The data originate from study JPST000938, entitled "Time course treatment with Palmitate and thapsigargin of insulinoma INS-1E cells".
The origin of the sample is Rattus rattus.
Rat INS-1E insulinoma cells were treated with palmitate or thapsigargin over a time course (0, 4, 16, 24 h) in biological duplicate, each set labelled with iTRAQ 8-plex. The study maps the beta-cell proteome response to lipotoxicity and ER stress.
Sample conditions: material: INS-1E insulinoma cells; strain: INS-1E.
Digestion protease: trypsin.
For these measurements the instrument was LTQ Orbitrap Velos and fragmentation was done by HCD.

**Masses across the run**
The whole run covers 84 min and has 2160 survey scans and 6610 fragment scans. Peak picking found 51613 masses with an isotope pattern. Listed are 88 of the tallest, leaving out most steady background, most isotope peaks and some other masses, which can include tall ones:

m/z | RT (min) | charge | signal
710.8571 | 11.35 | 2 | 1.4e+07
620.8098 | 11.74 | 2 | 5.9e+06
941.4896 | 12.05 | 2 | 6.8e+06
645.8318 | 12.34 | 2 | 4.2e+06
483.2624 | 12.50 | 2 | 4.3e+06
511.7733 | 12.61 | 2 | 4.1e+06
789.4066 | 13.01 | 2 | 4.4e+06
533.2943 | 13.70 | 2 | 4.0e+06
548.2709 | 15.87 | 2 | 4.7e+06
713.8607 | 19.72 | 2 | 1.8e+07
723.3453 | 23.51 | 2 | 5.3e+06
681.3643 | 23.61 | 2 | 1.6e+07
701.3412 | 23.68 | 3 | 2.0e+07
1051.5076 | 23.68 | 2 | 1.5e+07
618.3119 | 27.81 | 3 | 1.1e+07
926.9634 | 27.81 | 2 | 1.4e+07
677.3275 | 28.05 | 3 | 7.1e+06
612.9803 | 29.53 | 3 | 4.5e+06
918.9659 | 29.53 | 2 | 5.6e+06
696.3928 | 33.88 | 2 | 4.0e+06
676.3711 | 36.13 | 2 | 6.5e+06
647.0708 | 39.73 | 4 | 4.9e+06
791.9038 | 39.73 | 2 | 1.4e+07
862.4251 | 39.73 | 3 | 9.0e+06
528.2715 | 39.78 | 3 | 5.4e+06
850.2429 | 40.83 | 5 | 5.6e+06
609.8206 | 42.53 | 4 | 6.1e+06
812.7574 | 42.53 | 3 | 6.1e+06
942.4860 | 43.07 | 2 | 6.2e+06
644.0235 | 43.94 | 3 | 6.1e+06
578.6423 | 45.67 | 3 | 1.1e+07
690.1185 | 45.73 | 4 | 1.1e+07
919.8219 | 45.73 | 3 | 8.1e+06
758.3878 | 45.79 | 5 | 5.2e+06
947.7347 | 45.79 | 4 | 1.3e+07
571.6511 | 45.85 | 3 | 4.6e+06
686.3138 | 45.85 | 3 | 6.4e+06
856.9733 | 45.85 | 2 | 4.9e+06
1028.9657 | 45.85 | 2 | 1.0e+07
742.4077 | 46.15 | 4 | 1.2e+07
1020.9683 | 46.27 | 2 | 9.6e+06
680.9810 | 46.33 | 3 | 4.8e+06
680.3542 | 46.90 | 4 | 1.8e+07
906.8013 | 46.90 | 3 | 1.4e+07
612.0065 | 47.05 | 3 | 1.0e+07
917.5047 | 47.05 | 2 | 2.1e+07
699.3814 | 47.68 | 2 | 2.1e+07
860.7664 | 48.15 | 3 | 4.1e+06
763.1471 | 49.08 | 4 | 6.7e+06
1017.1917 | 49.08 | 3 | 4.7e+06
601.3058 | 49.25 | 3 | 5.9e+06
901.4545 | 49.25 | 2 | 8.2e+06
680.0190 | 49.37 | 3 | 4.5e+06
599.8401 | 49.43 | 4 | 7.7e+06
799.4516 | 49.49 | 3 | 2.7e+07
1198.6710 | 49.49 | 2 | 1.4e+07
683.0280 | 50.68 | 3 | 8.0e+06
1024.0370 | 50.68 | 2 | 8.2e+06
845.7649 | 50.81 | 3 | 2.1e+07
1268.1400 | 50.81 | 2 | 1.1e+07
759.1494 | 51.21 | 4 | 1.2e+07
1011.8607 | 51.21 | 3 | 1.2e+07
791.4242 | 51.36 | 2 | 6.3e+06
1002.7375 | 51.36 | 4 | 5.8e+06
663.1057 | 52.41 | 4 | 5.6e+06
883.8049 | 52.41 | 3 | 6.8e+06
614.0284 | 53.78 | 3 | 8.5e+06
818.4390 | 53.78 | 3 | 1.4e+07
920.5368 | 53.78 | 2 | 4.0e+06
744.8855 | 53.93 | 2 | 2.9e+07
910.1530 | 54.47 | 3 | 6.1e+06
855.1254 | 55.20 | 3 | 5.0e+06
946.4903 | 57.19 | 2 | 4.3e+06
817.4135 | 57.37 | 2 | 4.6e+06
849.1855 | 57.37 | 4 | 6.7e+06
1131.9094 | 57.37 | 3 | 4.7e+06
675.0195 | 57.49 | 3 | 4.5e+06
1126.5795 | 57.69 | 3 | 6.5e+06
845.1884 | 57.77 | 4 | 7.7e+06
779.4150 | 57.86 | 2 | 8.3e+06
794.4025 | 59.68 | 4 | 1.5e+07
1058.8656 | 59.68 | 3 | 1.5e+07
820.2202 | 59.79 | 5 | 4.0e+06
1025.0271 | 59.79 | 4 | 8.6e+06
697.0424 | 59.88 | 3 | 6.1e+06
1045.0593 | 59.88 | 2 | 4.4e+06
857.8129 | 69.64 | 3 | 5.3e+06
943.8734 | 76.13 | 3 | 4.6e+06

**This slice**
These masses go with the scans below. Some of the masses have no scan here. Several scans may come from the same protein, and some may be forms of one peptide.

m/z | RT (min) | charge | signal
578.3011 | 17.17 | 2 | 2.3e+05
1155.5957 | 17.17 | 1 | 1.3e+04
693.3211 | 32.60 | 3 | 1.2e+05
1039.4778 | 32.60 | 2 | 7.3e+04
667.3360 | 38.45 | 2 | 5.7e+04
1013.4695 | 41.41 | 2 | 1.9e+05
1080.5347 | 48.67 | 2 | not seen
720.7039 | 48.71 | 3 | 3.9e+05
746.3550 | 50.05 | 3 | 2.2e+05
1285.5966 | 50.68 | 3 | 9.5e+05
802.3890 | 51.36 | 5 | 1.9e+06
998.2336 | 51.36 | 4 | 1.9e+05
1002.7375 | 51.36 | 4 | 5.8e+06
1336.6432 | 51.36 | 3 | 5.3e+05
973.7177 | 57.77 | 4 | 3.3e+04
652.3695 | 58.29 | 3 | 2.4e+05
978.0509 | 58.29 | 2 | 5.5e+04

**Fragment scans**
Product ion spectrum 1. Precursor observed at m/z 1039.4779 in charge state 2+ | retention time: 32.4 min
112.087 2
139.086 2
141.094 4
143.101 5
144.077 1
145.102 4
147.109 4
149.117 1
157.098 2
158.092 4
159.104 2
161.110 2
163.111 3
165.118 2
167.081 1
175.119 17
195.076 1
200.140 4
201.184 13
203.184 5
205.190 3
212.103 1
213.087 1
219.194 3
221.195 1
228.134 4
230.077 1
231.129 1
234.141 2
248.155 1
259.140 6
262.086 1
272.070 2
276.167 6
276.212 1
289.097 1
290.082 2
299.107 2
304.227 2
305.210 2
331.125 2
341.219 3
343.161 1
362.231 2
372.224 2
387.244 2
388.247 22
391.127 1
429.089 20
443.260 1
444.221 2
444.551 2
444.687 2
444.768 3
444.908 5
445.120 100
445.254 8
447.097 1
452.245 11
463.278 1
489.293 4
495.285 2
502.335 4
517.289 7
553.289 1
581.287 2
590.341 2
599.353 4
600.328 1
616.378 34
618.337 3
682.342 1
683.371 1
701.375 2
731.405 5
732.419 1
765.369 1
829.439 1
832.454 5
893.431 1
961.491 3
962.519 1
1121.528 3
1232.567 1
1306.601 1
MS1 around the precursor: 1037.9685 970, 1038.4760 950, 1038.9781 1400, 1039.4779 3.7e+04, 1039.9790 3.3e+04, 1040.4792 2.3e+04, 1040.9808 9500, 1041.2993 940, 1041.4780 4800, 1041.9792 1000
Fragment matches: 175.119 -> y1 | 276.167 -> y2 | 502.335 -> y4 | 616.378 -> y5 | 731.405 -> y6 | 832.454 -> y7 | 961.491 -> y8 | 1121.528 -> y9 | 452.245 -> b1 | 581.287 -> b2 | 682.342 -> b3 | 158.092 -> y1-NH3 | 259.140 -> y2-NH3 | 372.224 -> y3-NH3 | 599.353 -> y5-NH3 | 1232.567 -> y10-NH3 | 517.289 -> b2-CH4SO | 618.337 -> b3-CH4SO | 765.369 -> b4-CH4SO | 893.431 -> b5-CH4SO | 331.125 -> internal-TDN | 341.219 -> internal-NLI | 343.161 -> internal-DNL | 391.127 -> internal-C(+57.02)ET | 112.087 -> imm R-NH3 | 305.210 -> tag ion | 732.419 -> y6 iso1
Proposed peptide: (+304.21)-M(+15.99)ETM(+15.99)QC(+57.02)ETDNLITR (99%)

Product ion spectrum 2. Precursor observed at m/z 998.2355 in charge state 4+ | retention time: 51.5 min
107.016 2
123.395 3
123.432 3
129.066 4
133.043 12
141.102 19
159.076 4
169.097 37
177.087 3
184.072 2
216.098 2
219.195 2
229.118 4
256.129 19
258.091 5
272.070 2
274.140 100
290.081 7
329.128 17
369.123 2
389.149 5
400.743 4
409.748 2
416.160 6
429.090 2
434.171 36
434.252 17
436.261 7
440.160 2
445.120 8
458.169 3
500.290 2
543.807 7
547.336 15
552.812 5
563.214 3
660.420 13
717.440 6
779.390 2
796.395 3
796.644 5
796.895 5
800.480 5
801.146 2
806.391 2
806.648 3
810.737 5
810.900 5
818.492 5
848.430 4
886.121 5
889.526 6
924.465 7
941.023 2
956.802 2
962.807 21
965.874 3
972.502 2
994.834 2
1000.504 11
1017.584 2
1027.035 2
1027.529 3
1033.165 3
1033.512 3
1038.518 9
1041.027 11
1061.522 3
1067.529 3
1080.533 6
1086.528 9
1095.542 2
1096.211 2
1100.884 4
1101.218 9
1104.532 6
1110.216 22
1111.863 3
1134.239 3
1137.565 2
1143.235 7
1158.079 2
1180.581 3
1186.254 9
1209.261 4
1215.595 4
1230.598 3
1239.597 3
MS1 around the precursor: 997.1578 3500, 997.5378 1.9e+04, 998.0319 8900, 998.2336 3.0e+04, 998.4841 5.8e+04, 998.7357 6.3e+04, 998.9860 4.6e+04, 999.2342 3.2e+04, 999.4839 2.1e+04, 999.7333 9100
Fragment matches: none
Proposed peptide: no reliable match

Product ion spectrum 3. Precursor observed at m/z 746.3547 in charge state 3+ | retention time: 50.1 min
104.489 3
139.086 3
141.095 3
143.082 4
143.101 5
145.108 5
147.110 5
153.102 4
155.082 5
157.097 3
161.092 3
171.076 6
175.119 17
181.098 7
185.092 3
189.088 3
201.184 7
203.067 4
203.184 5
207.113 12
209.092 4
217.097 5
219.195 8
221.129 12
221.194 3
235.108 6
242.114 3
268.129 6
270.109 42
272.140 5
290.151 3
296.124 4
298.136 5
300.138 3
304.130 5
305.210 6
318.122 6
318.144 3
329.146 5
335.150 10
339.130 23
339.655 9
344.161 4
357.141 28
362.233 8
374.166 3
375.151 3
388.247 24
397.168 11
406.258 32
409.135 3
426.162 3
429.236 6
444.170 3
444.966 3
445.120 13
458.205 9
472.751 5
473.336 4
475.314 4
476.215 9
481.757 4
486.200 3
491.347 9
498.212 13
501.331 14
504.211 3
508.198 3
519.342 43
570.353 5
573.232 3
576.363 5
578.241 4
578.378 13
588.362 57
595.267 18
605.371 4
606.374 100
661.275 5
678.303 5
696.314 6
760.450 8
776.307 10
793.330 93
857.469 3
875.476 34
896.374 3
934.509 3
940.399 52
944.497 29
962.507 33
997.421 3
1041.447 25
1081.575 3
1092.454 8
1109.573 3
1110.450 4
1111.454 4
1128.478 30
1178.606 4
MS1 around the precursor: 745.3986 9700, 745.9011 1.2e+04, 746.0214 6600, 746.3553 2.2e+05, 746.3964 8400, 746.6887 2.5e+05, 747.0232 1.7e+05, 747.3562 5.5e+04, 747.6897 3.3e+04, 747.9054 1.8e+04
Fragment matches: 175.119 -> y1 | 335.150 -> y2 | 498.212 -> y3 | 595.267 -> y4 | 298.136 -> y4^2 | 678.303 -> y5 | 339.655 -> y5^2 | 793.330 -> y6 | 397.168 -> y6^2 | 940.399 -> y7 | 1041.447 -> y8 | 1128.478 -> y9 | 406.258 -> b1 | 519.342 -> b2 | 606.374 -> b3 | 760.450 -> b5 | 875.476 -> b6 | 962.507 -> b7 | 1109.573 -> b8 | 318.122 -> y2-NH3 | 578.241 -> y4-NH3 | 661.275 -> y5-NH3 | 776.307 -> y6-NH3 | 1111.454 -> y9-NH3 | 501.331 -> b2-H2O | 588.362 -> b3-H2O | 857.469 -> b6-H2O | 944.497 -> b7-H2O | 1178.606 -> b9-H2O | 491.347 -> a2 | 578.378 -> a3 | 934.509 -> a7 | 1081.575 -> a8 | 153.102 -> internal-T(-18.01)P-CO | 155.082 -> internal-PG | 157.097 -> internal-SP-CO | 161.092 -> internal-ST-CO | 171.076 -> internal-ST-H2O | 181.098 -> internal-T(-18.01)P | 185.092 -> internal-SP | 189.088 -> internal-ST | 203.067 -> internal-DS | 207.113 -> internal-SF-CO | 217.097 -> internal-SF-H2O | 235.108 -> internal-SF | 242.114 -> internal-SPG | 270.109 -> internal-PGD | 296.124 -> internal-DT(-18.01)P | 344.161 -> internal-T(-18.01)PY | 357.141 -> internal-SPGD | 504.211 -> internal-PGDSF | 305.210 -> tag ion
Proposed peptide: (+304.21)-TLSPGDSFSTFDT(-18.01)PYC(+57.02)R (70%); alternatively (+304.21)-TLSPGDSFSTFD(-18.01)TPYC(+57.02)R (20%)
The site of the modification is ambiguous.

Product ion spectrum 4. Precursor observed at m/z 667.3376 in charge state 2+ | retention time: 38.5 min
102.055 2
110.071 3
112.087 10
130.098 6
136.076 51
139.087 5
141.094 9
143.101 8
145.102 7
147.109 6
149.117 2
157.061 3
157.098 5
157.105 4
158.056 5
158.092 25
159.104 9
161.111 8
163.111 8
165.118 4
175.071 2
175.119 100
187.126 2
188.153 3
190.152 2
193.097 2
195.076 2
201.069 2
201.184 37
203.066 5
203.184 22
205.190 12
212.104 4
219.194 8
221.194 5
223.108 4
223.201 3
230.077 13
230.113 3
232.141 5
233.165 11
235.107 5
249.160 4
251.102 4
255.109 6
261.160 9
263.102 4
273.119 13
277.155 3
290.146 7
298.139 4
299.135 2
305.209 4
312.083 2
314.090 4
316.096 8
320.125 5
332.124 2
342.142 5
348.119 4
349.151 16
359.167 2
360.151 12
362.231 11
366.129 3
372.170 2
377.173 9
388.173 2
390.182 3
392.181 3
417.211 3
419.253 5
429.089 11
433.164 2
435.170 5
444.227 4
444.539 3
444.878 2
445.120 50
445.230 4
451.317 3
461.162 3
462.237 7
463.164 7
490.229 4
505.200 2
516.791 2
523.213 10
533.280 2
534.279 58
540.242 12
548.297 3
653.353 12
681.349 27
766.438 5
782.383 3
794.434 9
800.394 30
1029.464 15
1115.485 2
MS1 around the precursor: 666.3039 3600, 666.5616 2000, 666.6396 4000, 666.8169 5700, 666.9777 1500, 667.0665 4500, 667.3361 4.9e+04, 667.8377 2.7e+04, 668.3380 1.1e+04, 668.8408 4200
Fragment matches: 175.119 -> y1 | 290.146 -> y2 | 377.173 -> y3 | 540.242 -> y4 | 800.394 -> y6 | 362.231 -> b1 | 419.253 -> b2 | 534.279 -> b3 | 681.349 -> b4 | 794.434 -> b5 | 157.105 -> y1-H2O | 158.092 -> y1-NH3 | 273.119 -> y2-NH3 | 359.167 -> y3-H2O | 360.151 -> y3-NH3 | 523.213 -> y4-NH3 | 782.383 -> y6-H2O | 392.181 -> y6-NH3^2 | 653.353 -> a4 | 766.438 -> a5 | 175.071 -> internal-SD-CO | 203.066 -> internal-SD | 223.108 -> internal-YS-CO | 233.165 -> internal-FL-CO | 235.107 -> internal-DF-CO | 249.160 -> internal-LY-CO | 251.102 -> internal-YS | 261.160 -> internal-FL | 263.102 -> internal-DF | 277.155 -> internal-LY | 320.125 -> internal-GDF | 348.119 -> internal-YSD-H2O | 366.129 -> internal-YSD | 112.087 -> imm R-NH3 | 136.076 -> imm Y | 305.209 -> tag ion
Proposed peptide: (+304.21)-GGDFLYSDR (99%)

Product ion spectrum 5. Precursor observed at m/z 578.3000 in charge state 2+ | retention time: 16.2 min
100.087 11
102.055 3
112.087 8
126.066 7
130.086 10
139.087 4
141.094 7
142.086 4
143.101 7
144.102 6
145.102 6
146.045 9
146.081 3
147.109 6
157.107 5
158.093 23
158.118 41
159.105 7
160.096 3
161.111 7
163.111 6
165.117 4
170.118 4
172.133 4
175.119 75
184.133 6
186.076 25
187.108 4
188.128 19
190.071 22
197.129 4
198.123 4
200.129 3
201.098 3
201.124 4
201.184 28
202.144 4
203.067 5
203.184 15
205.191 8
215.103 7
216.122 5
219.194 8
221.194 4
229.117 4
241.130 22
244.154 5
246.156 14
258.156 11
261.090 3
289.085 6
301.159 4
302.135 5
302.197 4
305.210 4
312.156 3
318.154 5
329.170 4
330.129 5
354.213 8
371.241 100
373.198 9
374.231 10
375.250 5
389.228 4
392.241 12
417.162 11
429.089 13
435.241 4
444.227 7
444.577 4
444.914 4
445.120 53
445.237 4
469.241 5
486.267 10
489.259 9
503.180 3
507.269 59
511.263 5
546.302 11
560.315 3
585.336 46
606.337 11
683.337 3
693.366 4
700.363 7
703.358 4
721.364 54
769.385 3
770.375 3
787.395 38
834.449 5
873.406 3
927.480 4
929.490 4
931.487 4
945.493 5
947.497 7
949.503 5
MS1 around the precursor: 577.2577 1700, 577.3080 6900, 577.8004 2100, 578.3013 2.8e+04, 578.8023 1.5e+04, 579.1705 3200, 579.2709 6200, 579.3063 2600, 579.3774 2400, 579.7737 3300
Fragment matches: 175.119 -> y1 | 435.241 -> y3 | 392.241 -> b1 | 507.269 -> b2 | 606.337 -> b3 | 721.364 -> b4 | 834.449 -> b5 | 157.107 -> y1-H2O | 158.093 -> y1-NH3 | 258.156 -> y2-CH4SO | 371.241 -> y3-CH4SO | 486.267 -> y4-CH4SO | 585.336 -> y5-CH4SO | 700.363 -> y6-CH4SO | 489.259 -> b2-H2O | 703.358 -> b4-H2O | 693.366 -> a4 | 546.302 -> p-CH4SO^2 | 330.129 -> internal-DVD | 112.087 -> imm R-NH3 | 305.210 -> tag ion
Proposed peptide: (+304.21)-SDVDLM(+15.99)R (90%)

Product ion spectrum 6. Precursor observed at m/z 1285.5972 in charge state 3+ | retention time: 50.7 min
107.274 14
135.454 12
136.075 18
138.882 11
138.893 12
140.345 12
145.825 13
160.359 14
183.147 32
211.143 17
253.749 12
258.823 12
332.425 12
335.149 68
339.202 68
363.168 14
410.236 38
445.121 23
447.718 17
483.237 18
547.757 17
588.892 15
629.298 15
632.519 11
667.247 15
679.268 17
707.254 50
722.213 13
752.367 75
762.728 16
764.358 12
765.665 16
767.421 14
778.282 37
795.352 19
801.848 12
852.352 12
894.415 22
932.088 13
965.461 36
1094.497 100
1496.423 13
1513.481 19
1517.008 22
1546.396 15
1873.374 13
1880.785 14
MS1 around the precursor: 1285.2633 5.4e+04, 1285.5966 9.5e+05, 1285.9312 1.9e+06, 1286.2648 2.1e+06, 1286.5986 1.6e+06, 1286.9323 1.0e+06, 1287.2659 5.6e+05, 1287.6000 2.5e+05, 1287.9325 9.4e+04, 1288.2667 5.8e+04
Fragment matches: 335.149 -> y2 | 707.254 -> y5 | 778.282 -> y6 | 795.352 -> b4 | 894.415 -> b5 | 965.461 -> b6 | 1094.497 -> b7 | 852.352 -> y14-H2O^2 | 339.202 -> internal-PIQ | 363.168 -> internal-QAY | 410.236 -> internal-PIQA | 136.075 -> imm Y
Proposed peptide: (+304.21)-NSEC(+57.02)VAEPIQAYIIPSGDAHQSEYIAPC(+57.02)DC(+57.02)R (60%)

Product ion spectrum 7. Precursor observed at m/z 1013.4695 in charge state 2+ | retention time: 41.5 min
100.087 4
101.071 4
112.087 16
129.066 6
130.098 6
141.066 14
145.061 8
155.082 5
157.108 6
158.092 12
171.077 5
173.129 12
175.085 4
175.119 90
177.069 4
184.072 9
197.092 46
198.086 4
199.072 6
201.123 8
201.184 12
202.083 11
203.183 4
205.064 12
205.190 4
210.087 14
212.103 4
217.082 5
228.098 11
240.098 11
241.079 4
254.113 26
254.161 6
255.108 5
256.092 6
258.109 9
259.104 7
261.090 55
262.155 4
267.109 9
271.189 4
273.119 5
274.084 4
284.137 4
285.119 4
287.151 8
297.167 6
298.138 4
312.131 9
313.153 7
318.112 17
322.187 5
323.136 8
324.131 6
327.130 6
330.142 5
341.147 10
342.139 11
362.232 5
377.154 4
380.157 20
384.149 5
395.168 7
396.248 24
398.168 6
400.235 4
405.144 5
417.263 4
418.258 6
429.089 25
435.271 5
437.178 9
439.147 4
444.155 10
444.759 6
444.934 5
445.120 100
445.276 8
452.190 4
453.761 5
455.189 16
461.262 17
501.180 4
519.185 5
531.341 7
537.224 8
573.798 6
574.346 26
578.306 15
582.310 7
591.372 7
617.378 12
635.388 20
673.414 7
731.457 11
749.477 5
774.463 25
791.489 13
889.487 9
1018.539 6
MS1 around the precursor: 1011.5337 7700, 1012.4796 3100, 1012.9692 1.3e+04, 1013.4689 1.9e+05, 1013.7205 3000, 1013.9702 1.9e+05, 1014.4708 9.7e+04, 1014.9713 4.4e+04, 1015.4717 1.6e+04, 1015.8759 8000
Fragment matches: 175.119 -> y1 | 591.372 -> y4 | 791.489 -> y6 | 582.310 -> y9^2 | 261.090 -> b2 | 318.112 -> b3 | 405.144 -> b4 | 519.185 -> b6 | 157.108 -> y1-H2O | 158.092 -> y1-NH3 | 461.262 -> y3-NH3 | 574.346 -> y4-NH3 | 673.414 -> y5-NH3 | 774.463 -> y6-NH3 | 889.487 -> y7-NH3 | 1018.539 -> y8-NH3 | 573.798 -> y9-NH3^2 | 197.092 -> b2-CH4SO | 254.113 -> b3-CH4SO | 341.147 -> b4-CH4SO | 398.168 -> b5-CH4SO | 444.155 -> b5-H2O | 455.189 -> b6-CH4SO | 501.180 -> b6-H2O | 377.154 -> a4 | 184.072 -> internal-GSG-H2O | 202.083 -> internal-GSG | 259.104 -> internal-GSGG | 273.119 -> internal-SGGA | 417.263 -> internal-LFR | 101.071 -> imm Q | 112.087 -> imm R-NH3
Proposed peptide: (+42.01)-AM(+15.99)GSGGAGSEQEDTVLFRR (90%)

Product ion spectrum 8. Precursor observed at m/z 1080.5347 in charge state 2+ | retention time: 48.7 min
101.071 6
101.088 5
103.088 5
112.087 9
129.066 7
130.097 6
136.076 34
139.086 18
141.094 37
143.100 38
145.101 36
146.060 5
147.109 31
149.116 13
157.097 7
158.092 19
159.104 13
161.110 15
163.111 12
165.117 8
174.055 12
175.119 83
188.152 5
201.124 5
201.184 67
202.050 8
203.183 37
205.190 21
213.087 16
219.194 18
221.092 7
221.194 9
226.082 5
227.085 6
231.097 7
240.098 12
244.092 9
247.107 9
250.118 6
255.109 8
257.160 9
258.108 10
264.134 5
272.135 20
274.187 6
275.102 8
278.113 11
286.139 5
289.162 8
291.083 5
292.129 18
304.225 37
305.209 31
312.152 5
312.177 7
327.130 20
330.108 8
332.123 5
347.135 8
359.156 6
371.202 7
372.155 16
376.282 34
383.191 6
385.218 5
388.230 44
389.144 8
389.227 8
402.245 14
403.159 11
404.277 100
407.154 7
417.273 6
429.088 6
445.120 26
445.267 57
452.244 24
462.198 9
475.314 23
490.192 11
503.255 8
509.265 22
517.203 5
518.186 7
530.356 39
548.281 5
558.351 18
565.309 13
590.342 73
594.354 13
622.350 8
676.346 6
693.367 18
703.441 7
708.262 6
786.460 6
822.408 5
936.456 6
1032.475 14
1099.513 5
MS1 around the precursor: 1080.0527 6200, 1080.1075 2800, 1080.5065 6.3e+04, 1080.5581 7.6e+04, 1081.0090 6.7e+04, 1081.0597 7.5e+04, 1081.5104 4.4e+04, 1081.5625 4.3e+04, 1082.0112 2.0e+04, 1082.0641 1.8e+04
Fragment matches: 175.119 -> y1 | 274.187 -> y2 | 402.245 -> y4 | 565.309 -> y5 | 693.367 -> y6 | 822.408 -> y7 | 936.456 -> y8 | 1099.513 -> y9 | 404.277 -> b1 | 475.314 -> b2 | 590.342 -> b3 | 158.092 -> y1-NH3 | 257.160 -> y2-NH3 | 385.218 -> y4-NH3 | 548.281 -> y5-NH3 | 676.346 -> y6-NH3 | 786.460 -> b5-H2O | 376.282 -> a1 | 292.129 -> internal-YGA | 359.156 -> internal-TEQ | 372.155 -> internal-NEQ | 389.144 -> internal-YNE-H2O | 407.154 -> internal-YNE | 101.071 -> imm Q | 112.087 -> imm R-NH3 | 136.076 -> imm Y | 305.209 -> tag ion
Proposed peptide: (+304.21)-VADLTEQYNEQYGAVR (90%)

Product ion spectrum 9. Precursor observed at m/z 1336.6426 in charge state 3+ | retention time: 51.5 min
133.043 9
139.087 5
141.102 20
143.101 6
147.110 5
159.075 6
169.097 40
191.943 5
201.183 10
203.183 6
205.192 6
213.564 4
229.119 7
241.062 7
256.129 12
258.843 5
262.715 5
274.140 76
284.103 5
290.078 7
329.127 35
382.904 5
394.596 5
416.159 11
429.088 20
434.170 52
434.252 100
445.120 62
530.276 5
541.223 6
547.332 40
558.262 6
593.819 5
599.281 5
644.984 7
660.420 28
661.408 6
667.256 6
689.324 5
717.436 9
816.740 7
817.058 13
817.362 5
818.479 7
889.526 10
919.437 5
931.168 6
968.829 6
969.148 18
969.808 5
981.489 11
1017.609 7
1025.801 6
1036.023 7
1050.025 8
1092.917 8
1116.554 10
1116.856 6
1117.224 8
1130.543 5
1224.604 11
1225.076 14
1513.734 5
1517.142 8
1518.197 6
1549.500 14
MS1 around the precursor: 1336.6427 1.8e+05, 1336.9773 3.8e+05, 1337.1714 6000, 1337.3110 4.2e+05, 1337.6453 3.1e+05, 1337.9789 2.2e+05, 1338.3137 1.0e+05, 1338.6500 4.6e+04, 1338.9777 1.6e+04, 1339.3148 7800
Fragment matches: 274.140 -> y3 | 434.170 -> y4 | 1130.543 -> y21^2 | 434.252 -> b1 | 547.332 -> b2 | 660.420 -> b3 | 717.436 -> b4 | 818.479 -> b5 | 889.526 -> b6 | 1017.609 -> b7 | 981.489 -> b16^2 | 1050.025 -> b17^2 | 1224.604 -> b20^2 | 159.075 -> y2-H2O | 256.129 -> y3-H2O | 416.159 -> y4-H2O | 141.102 -> internal-PA-CO | 169.097 -> internal-PA | 229.119 -> internal-DI | 290.078 -> internal-EC(+57.02) | 329.127 -> internal-C(+57.02)PA | 133.043 -> imm C(cam)
Proposed peptide: (+304.21)-EILGTAQSVGC(+57.02)NVDGRHPHDIIDDINSGAVEC(+57.02)PAS (90%)

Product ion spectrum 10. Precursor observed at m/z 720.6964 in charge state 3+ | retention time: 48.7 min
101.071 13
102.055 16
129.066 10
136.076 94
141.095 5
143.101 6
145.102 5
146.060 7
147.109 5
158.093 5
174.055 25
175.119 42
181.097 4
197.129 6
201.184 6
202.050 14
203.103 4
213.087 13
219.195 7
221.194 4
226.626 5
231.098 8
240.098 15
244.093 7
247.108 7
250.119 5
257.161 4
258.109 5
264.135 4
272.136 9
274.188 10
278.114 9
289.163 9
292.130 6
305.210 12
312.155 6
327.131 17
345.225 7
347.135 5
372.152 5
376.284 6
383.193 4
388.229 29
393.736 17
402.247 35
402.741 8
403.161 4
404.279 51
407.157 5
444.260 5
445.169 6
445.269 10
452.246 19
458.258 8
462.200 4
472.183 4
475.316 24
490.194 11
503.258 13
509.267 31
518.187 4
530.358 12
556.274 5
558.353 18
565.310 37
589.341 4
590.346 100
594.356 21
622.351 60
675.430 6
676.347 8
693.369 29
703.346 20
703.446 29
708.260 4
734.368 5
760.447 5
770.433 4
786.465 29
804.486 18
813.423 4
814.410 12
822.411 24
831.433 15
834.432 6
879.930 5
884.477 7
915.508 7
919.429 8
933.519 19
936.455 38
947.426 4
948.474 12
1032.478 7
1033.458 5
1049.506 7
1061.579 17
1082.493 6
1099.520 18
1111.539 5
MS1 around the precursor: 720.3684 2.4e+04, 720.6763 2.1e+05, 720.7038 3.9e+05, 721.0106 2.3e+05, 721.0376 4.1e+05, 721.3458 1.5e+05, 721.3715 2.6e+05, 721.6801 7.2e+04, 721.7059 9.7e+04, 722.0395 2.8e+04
The same neutral mass as scan 8, at another charge and at about the same time. Shared peaks include that scan's y1, y2, y4, y5, y6, y7, y8 and y9.
Fragment matches: 175.119 -> y1 | 274.188 -> y2 | 345.225 -> y3 | 402.247 -> y4 | 565.310 -> y5 | 693.369 -> y6 | 822.411 -> y7 | 936.455 -> y8 | 1099.520 -> y9 | 404.279 -> b1 | 475.316 -> b2 | 590.346 -> b3 | 804.486 -> b5 | 933.519 -> b6 | 1061.579 -> b7 | 158.093 -> y1-NH3 | 257.161 -> y2-NH3 | 676.347 -> y6-NH3 | 919.429 -> y8-NH3 | 1082.493 -> y9-NH3 | 786.465 -> b5-H2O | 915.508 -> b6-H2O | 376.284 -> a1 | 129.066 -> internal-GA | 203.103 -> internal-TE-CO | 213.087 -> internal-TE-H2O | 231.098 -> internal-TE | 240.098 -> internal-EQ-H2O | 244.093 -> internal-NE | 250.119 -> internal-YN-CO | 258.109 -> internal-EQ | 264.135 -> internal-QY-CO | 278.114 -> internal-YN | 292.130 -> internal-QY | 372.152 -> internal-NEQ | 407.157 -> internal-YNE | 101.071 -> imm Q | 102.055 -> imm E | 136.076 -> imm Y | 305.210 -> tag ion
Proposed peptide: (+304.21)-VADLTEQYNEQYGAVR (99%)

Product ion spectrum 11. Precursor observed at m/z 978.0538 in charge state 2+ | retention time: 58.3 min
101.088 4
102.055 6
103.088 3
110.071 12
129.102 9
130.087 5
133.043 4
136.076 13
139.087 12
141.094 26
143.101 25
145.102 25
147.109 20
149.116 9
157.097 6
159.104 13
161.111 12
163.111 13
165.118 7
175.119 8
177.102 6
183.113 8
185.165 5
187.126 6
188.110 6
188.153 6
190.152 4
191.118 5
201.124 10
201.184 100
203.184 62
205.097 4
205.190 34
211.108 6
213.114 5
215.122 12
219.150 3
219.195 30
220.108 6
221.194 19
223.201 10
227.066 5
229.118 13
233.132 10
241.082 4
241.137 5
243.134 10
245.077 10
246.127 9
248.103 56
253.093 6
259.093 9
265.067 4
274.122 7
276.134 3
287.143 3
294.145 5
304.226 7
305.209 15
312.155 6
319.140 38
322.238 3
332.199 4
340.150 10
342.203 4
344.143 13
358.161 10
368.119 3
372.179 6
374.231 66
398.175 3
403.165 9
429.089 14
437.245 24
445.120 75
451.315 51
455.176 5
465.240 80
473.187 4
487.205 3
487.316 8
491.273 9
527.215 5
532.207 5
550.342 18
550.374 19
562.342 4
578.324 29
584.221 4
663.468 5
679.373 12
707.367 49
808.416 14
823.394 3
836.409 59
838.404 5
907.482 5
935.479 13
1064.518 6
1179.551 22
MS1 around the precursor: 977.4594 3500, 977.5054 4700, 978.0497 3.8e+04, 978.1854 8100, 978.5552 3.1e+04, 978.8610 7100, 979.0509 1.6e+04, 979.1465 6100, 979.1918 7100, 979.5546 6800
Fragment matches: 451.315 -> y1 | 663.468 -> y3 | 465.240 -> b1 | 578.324 -> b2 | 707.367 -> b3 | 836.409 -> b4 | 935.479 -> b5 | 1064.518 -> b6 | 1179.551 -> b7 | 437.245 -> a1 | 679.373 -> a3 | 808.416 -> a4 | 907.482 -> a5 | 340.150 -> internal-EEV-H2O | 342.203 -> internal-DLI | 344.143 -> internal-VED | 358.161 -> internal-EEV | 372.179 -> internal-LEE | 473.187 -> internal-EVED | 487.205 -> internal-EEVE | 102.055 -> imm E | 133.043 -> imm C(cam) | 305.209 -> tag ion
Proposed peptide: (+304.21)-C(+57.02)LEEVEDLIVK(+304.21) (99%)

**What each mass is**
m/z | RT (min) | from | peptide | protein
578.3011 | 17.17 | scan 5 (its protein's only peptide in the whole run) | (+304.21)-SDVDLM(+15.99)R | Iqce (rests on one peptide)
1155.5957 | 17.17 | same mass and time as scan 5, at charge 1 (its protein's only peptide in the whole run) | (+304.21)-SDVDLM(+15.99)R | Iqce (rests on one peptide)
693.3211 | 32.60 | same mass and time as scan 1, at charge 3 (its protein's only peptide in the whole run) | (+304.21)-M(+15.99)ETM(+15.99)QC(+57.02)ETDNLITR | Akap9 (rests on one peptide)
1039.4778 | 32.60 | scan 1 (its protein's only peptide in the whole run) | (+304.21)-M(+15.99)ETM(+15.99)QC(+57.02)ETDNLITR | Akap9 (rests on one peptide)
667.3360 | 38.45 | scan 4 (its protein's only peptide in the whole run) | (+304.21)-GGDFLYSDR | Cutc (rests on one peptide)
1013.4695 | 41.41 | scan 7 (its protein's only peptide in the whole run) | (+42.01)-AM(+15.99)GSGGAGSEQEDTVLFRR | Survival motor neuron protein (Q2KP10) (rests on one peptide)
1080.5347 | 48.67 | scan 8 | (+304.21)-VADLTEQYNEQYGAVR | a variant or close relative of Rbm4b
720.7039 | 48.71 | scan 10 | (+304.21)-VADLTEQYNEQYGAVR | a variant or close relative of Rbm4b
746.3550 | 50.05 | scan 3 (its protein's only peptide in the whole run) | (+304.21)-TLSPGDSFSTFDT(-18.01)PYC(+57.02)R (site uncertain) | Nit2 (rests on one peptide)
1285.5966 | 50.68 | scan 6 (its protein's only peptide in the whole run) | (+304.21)-NSEC(+57.02)VAEPIQAYIIPSGDAHQSEYIAPC(+57.02)DC(+57.02)R (uncertain) | Xpnpep1, if the peptide is right (rests on one peptide)
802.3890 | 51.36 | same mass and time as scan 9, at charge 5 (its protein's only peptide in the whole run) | (+304.21)-EILGTAQSVGC(+57.02)NVDGRHPHDIIDDINSGAVEC(+57.02)PAS | Rpl12 (rests on one peptide)
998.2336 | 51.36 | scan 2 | not assigned | -
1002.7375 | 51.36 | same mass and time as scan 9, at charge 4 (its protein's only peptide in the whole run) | (+304.21)-EILGTAQSVGC(+57.02)NVDGRHPHDIIDDINSGAVEC(+57.02)PAS | Rpl12 (rests on one peptide)
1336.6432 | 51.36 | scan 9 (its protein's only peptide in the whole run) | (+304.21)-EILGTAQSVGC(+57.02)NVDGRHPHDIIDDINSGAVEC(+57.02)PAS | Rpl12 (rests on one peptide)
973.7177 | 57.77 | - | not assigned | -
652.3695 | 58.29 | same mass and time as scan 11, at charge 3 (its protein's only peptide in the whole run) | (+304.21)-C(+57.02)LEEVEDLIVK(+304.21) | Abat (rests on one peptide)
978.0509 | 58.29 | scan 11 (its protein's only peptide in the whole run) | (+304.21)-C(+57.02)LEEVEDLIVK(+304.21) | Abat (rests on one peptide)